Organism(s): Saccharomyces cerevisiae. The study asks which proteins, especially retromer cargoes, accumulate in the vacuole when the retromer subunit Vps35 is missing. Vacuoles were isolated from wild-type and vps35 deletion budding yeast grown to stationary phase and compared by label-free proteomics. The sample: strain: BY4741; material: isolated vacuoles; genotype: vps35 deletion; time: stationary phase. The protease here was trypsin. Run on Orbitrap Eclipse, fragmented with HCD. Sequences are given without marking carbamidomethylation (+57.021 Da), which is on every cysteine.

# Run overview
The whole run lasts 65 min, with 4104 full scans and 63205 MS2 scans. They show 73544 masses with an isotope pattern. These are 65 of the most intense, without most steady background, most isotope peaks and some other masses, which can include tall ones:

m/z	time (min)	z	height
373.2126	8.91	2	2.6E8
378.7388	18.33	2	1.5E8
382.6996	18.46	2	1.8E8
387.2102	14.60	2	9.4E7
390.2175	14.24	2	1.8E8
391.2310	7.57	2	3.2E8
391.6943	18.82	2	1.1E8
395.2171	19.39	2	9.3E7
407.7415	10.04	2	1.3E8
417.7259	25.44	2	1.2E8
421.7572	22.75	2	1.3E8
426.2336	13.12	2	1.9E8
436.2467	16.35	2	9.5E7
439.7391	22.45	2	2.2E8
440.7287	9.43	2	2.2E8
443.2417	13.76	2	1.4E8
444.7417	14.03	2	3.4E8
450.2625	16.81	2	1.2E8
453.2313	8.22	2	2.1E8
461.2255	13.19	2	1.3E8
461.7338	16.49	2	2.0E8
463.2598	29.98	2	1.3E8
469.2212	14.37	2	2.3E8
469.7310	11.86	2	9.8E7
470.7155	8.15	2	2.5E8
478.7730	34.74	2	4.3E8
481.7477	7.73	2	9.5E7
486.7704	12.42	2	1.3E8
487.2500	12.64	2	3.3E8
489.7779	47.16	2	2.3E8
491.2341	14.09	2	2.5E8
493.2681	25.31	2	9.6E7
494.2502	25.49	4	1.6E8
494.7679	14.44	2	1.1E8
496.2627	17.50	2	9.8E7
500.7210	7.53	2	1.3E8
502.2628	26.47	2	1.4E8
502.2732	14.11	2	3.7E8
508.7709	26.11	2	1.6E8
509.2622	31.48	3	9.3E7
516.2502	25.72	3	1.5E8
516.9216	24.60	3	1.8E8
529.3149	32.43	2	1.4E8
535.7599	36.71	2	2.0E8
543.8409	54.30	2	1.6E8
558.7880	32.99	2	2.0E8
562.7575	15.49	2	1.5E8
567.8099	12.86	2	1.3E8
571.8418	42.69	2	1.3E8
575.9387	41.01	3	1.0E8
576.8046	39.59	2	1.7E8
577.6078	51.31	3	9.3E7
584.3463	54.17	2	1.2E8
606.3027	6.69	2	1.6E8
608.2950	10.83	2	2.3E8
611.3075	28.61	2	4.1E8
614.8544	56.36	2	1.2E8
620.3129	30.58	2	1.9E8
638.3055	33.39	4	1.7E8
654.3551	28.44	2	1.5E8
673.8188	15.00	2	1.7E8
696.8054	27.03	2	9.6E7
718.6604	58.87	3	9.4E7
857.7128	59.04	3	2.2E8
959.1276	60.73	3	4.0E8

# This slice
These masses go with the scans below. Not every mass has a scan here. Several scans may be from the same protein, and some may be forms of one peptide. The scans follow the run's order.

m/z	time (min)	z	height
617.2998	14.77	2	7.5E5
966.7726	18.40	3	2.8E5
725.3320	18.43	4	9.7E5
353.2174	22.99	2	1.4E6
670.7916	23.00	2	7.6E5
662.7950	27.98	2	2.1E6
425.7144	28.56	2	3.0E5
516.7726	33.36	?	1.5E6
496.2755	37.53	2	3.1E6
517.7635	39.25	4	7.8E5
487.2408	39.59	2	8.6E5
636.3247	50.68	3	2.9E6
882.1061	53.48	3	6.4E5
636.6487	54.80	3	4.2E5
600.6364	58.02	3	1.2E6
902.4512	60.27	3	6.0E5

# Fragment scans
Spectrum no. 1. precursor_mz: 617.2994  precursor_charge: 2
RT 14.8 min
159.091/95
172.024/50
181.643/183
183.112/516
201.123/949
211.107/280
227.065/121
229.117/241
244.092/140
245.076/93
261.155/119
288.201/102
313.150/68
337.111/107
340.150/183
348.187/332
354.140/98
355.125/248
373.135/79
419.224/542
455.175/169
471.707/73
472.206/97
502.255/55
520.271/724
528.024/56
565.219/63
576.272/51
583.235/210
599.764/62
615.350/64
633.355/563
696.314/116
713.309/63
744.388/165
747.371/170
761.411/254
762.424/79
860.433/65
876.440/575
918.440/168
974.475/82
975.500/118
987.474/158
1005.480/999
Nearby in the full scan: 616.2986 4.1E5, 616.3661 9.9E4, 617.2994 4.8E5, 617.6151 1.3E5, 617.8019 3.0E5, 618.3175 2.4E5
Interpretation: EVEDQLTASNK
Confidence: near certain
Ion assignments: {"201.123": "a2", "211.107": "b2-H2O", "227.065": "internal ED-H2O", "229.117": "b2", "244.092": "internal DQ", "245.076": "internal ED", "261.155": "y2", "340.150": "b3-H2O", "348.187": "y3", "355.125": "internal EDQ-H2O", "373.135": "internal EDQ", "419.224": "y4", "455.175": "b4-H2O", "472.206": "internal VEDQ", "520.271": "y5", "583.235": "b5-H2O", "615.350": "y6-H2O", "633.355": "y6", "696.314": "b6-H2O", "744.388": "y7-NH3", "761.411": "y7", "876.440": "y8", "987.474": "y9-H2O", "1005.480": "y9"}

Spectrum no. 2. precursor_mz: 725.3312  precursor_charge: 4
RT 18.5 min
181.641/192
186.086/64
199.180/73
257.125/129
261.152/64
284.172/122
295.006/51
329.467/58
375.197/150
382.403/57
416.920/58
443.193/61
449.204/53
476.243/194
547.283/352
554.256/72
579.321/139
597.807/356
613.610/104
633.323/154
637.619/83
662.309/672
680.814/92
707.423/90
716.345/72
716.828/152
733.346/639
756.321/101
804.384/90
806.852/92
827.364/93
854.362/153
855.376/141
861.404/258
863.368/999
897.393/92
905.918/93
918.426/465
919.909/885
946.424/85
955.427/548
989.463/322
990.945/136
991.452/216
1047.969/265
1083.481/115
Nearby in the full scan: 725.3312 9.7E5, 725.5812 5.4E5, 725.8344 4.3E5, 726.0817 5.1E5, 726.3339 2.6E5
Interpretation: LESHSSDVSASASDHTNIAAGGAADATNNK
Confidence: near certain
Ion assignments: {"186.086": "internal AGG", "257.125": "internal AAGG", "261.152": "y2", "375.197": "y3", "476.243": "y4", "547.283": "y5", "554.256": "b5", "613.610": "b18^3", "662.309": "y6", "733.346": "y7", "756.321": "b7", "804.384": "y8", "854.362": "b17-H2O^2", "855.376": "b8", "861.404": "y9", "863.368": "b17^2", "918.426": "y10", "919.909": "b18^2", "946.424": "b19-H2O^2", "955.427": "b19^2", "989.463": "y11", "990.945": "b20^2", "991.452": "b20^2 isotope", "1047.969": "b22^2", "1083.481": "b23^2"}

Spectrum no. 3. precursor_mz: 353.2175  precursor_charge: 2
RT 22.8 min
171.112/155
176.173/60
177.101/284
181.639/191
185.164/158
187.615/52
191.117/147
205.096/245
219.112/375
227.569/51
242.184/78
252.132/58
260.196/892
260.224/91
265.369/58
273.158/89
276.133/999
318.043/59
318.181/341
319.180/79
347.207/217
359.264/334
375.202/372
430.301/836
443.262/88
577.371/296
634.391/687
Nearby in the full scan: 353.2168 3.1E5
Interpretation: AGFAVIK
Confidence: near certain
Ion assignments: {"171.112": "internal AV", "177.101": "internal GF-CO", "191.117": "internal FA-CO", "205.096": "internal GF", "219.112": "internal FA", "242.184": "y2-H2O", "260.196": "y2", "276.133": "b3", "318.181": "internal FAV", "359.264": "y3", "375.202": "internal GFAV", "430.301": "y4", "577.371": "y5", "634.391": "y6"}

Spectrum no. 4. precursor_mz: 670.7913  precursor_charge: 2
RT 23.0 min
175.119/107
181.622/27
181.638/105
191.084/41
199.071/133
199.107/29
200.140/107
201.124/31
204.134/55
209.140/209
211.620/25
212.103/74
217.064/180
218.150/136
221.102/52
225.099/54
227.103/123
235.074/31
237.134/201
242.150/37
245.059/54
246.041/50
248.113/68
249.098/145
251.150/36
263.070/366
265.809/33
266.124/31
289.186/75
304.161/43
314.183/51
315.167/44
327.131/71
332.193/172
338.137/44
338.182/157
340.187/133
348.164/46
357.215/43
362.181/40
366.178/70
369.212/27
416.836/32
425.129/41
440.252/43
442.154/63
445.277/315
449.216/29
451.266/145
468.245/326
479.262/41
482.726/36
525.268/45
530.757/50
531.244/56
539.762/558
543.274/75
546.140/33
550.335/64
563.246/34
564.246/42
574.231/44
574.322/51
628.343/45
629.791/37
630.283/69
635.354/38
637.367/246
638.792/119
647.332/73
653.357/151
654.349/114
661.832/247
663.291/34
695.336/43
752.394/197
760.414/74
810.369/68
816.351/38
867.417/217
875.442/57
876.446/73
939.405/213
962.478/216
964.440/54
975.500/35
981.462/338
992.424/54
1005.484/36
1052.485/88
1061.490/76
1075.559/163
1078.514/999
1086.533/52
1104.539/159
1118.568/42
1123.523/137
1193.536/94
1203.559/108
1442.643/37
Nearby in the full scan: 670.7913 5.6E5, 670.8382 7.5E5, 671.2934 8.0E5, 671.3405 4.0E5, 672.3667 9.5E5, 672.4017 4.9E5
Interpretation: M(+15.99)DPNDDSVIYR
Confidence: near certain
Ion assignments: {"175.119": "y1", "199.071": "b2-CH4SO", "235.074": "a2", "245.059": "b2-H2O", "263.070": "b2", "327.131": "internal DPN", "338.182": "y2", "442.154": "internal DPND", "451.266": "y3", "482.726": "y8-NH3^2", "530.757": "y9-H2O^2", "531.244": "y9-NH3^2", "539.762": "y9^2", "550.335": "y4", "637.367": "y5", "638.792": "p-CH4SO^2", "752.394": "y6", "867.417": "y7", "939.405": "b9-CH4SO", "964.440": "y8-NH3", "981.462": "y8", "1061.490": "y9-NH3", "1078.514": "y9", "1193.536": "y10"}

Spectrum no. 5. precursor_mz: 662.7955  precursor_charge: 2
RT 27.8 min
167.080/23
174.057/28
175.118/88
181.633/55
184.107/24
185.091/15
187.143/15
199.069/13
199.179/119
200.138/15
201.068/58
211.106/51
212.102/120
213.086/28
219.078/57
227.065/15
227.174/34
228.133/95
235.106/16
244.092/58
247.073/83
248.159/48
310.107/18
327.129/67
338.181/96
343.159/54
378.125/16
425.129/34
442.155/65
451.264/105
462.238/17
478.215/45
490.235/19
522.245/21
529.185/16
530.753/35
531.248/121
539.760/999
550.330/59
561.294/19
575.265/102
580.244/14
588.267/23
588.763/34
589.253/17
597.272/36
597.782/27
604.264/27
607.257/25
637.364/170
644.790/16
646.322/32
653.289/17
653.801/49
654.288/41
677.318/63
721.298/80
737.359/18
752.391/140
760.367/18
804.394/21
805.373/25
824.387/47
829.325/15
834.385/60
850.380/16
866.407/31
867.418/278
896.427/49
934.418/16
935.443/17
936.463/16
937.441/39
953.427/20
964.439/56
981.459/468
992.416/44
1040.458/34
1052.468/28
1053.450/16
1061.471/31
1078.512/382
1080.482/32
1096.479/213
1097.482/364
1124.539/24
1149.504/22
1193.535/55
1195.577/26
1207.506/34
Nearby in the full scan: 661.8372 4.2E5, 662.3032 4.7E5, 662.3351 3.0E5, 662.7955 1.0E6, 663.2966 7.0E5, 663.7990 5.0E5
Relative to scan 4, this peptide measures about 15.99 Da lighter. Shared peaks include scan 4's y4, y5, y6, y7, y8, y9, y9^2 and y10. Shifted by that mass: that scan's b2 to 247.073.
Interpretation: MDPNDDSVIYR
Confidence: near certain
Ion assignments: {"175.118": "y1", "184.107": "internal PN-CO", "185.091": "internal DP-CO", "212.102": "internal PN", "213.086": "internal DP", "219.078": "a2", "247.073": "b2", "327.129": "internal DPN", "338.181": "y2", "442.155": "internal DPND", "451.264": "y3", "529.185": "internal PNDDS", "530.753": "y9-H2O^2", "531.248": "y9-NH3^2", "539.760": "y9^2", "550.330": "y4", "588.267": "y10-H2O^2", "588.763": "y10-NH3^2", "597.272": "y10^2", "637.364": "y5", "752.391": "y6", "867.418": "y7", "964.439": "y8-NH3", "981.459": "y8", "1078.512": "y9", "1193.535": "y10"}
Probably co-isolated: LIGSEFTGTNER (2+), giving b2 227.174, y6 677.318, y7 824.387, y8 953.427, y9 1040.458, y10 1097.482

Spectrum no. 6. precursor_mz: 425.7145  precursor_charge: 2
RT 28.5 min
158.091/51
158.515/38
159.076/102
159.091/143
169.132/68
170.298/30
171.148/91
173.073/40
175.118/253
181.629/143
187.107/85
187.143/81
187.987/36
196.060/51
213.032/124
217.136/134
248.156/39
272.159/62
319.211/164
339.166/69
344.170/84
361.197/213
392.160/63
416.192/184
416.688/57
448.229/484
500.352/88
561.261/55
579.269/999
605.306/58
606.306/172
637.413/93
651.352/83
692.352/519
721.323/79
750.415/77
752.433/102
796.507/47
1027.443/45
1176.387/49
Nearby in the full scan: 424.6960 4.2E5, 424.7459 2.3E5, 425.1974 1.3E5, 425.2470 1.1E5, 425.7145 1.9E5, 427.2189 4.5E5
Interpretation: SAIMSWR
Confidence: near certain
Ion assignments: {"158.091": "y1-NH3", "159.076": "b2", "159.091": "W immonium", "175.118": "y1", "272.159": "b3", "344.170": "y2-NH3", "361.197": "y2", "448.229": "y3", "561.261": "y4-H2O", "579.269": "y4", "692.352": "y5"}

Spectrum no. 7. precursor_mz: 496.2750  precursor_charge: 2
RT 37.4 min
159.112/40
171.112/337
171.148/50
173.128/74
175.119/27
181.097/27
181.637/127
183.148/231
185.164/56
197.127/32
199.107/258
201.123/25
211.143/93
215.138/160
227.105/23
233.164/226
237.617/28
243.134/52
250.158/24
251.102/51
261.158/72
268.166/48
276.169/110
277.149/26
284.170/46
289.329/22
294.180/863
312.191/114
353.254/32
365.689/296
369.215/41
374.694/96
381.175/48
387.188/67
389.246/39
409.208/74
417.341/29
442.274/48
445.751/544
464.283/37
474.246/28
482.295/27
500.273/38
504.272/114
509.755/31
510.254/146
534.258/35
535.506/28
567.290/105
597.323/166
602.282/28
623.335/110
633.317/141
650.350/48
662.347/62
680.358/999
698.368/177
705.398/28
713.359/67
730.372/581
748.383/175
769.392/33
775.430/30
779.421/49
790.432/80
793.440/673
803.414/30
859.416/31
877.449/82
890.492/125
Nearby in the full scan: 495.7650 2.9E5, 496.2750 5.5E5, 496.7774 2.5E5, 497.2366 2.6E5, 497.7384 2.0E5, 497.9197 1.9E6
Interpretation: TPLGLTDFK
Confidence: near certain
Ion assignments: {"171.112": "a2", "181.097": "b2-H2O", "183.148": "internal PL-CO", "197.127": "internal LT-H2O", "199.107": "b2", "211.143": "internal PL", "215.138": "internal LT", "268.166": "internal PLG", "276.169": "y2-H2O", "294.180": "y2", "312.191": "b3", "369.215": "b4", "387.188": "internal GLTD", "409.208": "y3", "445.751": "y8^2", "464.283": "b5-H2O", "482.295": "b5", "510.254": "y4", "597.323": "internal PLGLTD", "623.335": "y5", "662.347": "y6-H2O", "680.358": "y6", "698.368": "b7", "775.430": "y7-H2O", "793.440": "y7", "890.492": "y8"}

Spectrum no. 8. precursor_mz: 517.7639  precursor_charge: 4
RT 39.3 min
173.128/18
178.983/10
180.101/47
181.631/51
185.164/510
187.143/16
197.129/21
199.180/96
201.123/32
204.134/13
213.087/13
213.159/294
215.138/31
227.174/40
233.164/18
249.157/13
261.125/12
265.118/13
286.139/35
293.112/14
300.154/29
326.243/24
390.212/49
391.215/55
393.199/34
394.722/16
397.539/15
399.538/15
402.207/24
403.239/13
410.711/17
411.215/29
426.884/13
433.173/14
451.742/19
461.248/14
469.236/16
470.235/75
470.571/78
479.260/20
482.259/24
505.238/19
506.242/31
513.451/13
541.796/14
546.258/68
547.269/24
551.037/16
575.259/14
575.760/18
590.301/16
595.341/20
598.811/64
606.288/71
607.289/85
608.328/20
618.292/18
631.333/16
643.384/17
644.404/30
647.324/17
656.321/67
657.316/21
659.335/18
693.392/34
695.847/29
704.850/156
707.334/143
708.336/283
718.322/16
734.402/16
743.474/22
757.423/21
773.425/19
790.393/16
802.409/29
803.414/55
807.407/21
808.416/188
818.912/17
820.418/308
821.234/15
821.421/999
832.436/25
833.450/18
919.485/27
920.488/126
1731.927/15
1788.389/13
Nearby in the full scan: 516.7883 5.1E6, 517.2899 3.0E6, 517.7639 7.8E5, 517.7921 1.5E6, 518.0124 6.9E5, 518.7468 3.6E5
Interpretation: not identified
A peptide near this m/z would explain some peaks: LVLTTDWGK (2+), giving y2 204.134, b2 213.159, b3 326.243, y3 390.212, y4 505.238, y5 606.288, y6 707.334, y7 820.418, y8 919.485

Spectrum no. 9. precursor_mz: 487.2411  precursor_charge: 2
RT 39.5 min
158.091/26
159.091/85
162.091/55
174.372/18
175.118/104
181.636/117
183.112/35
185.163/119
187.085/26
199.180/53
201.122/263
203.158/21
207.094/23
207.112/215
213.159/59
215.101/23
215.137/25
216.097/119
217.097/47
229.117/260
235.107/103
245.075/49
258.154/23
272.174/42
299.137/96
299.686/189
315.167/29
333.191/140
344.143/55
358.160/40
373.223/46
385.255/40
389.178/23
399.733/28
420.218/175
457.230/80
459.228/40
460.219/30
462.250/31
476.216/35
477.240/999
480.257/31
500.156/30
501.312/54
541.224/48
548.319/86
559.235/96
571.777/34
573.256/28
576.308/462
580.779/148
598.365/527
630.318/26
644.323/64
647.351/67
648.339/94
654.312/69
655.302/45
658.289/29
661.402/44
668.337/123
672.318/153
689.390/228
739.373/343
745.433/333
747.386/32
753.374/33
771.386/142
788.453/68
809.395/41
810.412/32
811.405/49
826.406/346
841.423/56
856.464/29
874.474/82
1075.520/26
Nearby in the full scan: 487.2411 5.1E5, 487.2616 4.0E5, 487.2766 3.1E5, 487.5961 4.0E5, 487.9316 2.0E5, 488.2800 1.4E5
Interpretation: FSASTFWK
Confidence: near certain
Ion assignments: {"159.091": "W immonium", "207.112": "a2", "217.097": "b2-H2O", "235.107": "b2", "333.191": "y2", "462.250": "y3-H2O", "476.216": "b5-H2O", "480.257": "y3", "668.337": "y5", "739.373": "y6", "826.406": "y7"}
Probably co-isolated: VEFPVNIR (2+), giving y1 175.118, b2 229.117, y4 501.312, y5 598.365, y6 745.433, y7 874.474

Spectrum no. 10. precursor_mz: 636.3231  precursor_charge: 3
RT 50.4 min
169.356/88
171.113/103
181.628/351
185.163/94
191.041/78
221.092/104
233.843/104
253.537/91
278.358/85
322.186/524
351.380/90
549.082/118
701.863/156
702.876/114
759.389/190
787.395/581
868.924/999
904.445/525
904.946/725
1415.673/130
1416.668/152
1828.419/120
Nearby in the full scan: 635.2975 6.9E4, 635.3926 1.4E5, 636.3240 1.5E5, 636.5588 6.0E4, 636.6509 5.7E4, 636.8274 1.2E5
Interpretation: VAYGNGLRPDIWQDFR
Confidence: very likely
Ion assignments: {"171.113": "b2", "221.092": "internal YG", "322.186": "y2", "701.863": "y11^2", "787.395": "y13^2", "868.924": "y14^2", "904.445": "y15^2", "904.946": "y15^2 isotope"}

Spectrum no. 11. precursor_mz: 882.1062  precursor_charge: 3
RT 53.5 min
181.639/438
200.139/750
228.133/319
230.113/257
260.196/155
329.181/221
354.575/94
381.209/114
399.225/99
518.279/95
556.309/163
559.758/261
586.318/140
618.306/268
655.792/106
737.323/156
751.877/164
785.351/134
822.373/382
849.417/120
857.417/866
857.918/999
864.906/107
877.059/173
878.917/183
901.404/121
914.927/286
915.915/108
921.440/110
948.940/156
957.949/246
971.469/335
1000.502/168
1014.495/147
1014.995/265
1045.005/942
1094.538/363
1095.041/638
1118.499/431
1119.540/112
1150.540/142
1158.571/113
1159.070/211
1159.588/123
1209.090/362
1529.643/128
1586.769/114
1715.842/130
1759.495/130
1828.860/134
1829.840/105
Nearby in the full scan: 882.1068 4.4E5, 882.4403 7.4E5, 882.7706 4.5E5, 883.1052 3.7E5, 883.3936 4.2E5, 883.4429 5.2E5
Interpretation: NITQVFIDPDASNPIRESEEEIK
Confidence: very likely
Ion assignments: {"200.139": "a2", "228.133": "b2", "230.113": "internal TQ", "260.196": "y2", "329.181": "b3", "518.279": "y4", "556.309": "b5", "857.417": "y15^2", "857.918": "y15^2 isotope", "914.927": "y16^2", "971.469": "y17^2", "1045.005": "y18^2", "1094.538": "y19^2", "1095.041": "y19^2 isotope", "1119.540": "b20-H2O^2", "1158.571": "y20^2", "1159.070": "y20^2 isotope", "1209.090": "y21^2", "1828.860": "y16"}

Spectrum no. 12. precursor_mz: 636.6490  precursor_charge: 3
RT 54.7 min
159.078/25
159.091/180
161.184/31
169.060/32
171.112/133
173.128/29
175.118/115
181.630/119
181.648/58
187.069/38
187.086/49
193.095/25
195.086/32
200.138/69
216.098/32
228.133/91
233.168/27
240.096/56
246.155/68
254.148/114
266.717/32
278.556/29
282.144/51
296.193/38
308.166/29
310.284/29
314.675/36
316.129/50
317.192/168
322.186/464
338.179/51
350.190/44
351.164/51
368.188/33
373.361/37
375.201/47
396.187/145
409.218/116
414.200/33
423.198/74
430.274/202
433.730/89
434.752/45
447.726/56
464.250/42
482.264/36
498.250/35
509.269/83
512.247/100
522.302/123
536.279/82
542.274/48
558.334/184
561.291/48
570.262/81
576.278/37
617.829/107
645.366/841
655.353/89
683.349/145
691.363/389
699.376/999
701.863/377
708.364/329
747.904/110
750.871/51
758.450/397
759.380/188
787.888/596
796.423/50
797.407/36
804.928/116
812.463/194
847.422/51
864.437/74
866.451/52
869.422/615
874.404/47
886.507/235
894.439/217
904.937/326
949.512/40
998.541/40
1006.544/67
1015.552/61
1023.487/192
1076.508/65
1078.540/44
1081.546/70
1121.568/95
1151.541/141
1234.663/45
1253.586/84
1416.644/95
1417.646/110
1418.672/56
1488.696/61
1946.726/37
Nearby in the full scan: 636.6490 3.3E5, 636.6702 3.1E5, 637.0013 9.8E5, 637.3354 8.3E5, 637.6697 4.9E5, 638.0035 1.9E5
Against scan 10, this peptide measures about 0.98 Da heavier. Recurring here: scan 10's b2, y2 and y11^2. Shifted by that mass, divided by the ion's charge: scan 10's y13^2 to 787.888, y14^2 to 869.422, y15^2 to 904.937.
Interpretation: VAYGN(+0.98)GLRPDIWQDFR
Confidence: near certain
Ion assignments: {"159.091": "W immonium", "171.112": "b2", "175.118": "y1", "322.186": "y2", "512.247": "internal PDIW", "701.863": "y11^2", "750.871": "y12-NH3^2", "759.380": "y12^2", "787.888": "y13^2", "847.422": "y6-NH3", "864.437": "y6", "869.422": "y14^2", "904.937": "y15^2", "1076.508": "y8"}

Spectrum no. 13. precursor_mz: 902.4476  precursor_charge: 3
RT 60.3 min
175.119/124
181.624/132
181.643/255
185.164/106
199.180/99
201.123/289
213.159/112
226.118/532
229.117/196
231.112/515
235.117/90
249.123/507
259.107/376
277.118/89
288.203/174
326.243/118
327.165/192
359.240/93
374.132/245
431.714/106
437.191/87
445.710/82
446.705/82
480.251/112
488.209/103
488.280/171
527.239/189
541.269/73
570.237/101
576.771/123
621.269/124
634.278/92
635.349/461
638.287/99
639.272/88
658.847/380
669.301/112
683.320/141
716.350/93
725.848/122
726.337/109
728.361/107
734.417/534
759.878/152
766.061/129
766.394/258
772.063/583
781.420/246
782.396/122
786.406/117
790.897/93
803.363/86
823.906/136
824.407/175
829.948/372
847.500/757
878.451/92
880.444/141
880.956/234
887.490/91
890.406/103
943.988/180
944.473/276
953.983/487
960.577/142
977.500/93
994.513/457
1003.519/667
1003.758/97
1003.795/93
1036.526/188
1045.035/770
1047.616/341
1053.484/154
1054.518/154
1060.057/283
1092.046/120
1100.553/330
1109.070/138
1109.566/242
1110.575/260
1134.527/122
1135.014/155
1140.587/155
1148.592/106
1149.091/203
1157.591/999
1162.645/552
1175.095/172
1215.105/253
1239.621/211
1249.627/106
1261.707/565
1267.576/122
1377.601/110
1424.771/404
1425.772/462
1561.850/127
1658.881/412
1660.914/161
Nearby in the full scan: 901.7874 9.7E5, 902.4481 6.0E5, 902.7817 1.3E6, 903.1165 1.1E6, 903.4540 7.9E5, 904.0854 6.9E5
Interpretation: EFDPQTTNNPHYVDSILVFEALR
Confidence: very likely
Ion assignments: {"175.119": "y1", "185.164": "internal LV-CO", "201.123": "internal SI", "213.159": "internal LV", "226.118": "internal PQ", "235.117": "internal PH", "249.123": "a2", "259.107": "b2-H2O", "277.118": "b2", "288.203": "y2", "326.243": "internal ILV", "327.165": "internal PQT", "359.240": "y3", "374.132": "b3-H2O", "488.209": "internal FDPQ", "488.280": "y4", "635.349": "y5", "734.417": "y6", "772.063": "y20^3", "781.420": "y13^2", "829.948": "y14^2", "847.500": "y7", "878.451": "y15-NH3^2", "943.988": "y16^2", "960.577": "y8", "994.513": "y17^2", "1036.526": "y18-NH3^2", "1045.035": "y18^2", "1047.616": "y9", "1100.553": "y19-NH3^2", "1109.070": "y19^2", "1109.566": "y19^2 isotope", "1148.592": "y20-H2O^2", "1149.091": "y20-H2O^2 isotope", "1157.591": "y20^2", "1162.645": "y10", "1215.105": "y21^2", "1261.707": "y11", "1424.771": "y12", "1425.772": "y12 isotope", "1658.881": "y14"}

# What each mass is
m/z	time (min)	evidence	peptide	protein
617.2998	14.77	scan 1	EVEDQLTASNK	FAT1
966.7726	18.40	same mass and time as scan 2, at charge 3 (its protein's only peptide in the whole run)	LESHSSDVSASASDHTNIAAGGAADATNNK	YKL063C (rests on one peptide)
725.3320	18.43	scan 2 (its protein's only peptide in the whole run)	LESHSSDVSASASDHTNIAAGGAADATNNK	YKL063C (rests on one peptide)
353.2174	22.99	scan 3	AGFAVIK	FAT1
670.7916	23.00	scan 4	M(+15.99)DPNDDSVIYR	FAT1
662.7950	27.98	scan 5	MDPNDDSVIYR	FAT1
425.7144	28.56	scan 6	SAIMSWR	FAT1
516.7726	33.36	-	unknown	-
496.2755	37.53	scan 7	TPLGLTDFK	FAT1
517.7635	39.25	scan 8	unknown	-
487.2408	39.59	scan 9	FSASTFWK	FAT1
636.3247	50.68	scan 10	VAYGNGLRPDIWQDFR	FAT1
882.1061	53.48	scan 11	NITQVFIDPDASNPIRESEEEIK	FAT1
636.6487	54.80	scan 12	VAYGN(+0.98)GLRPDIWQDFR	FAT1
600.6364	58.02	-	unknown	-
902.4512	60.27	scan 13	EFDPQTTNNPHYVDSILVFEALR	SEC7

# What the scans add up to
- Scans 1, 3, 4, 5, 6, 7, 9, 10, 11 and 12: 8 peptides of Very long-chain fatty acid transport protein (FAT1, P38225). These scans cover residues 184-206, 242-250, 266-272, 325-332, 368-383, 437-447, 539-549 and 569-575 of its 669 residues.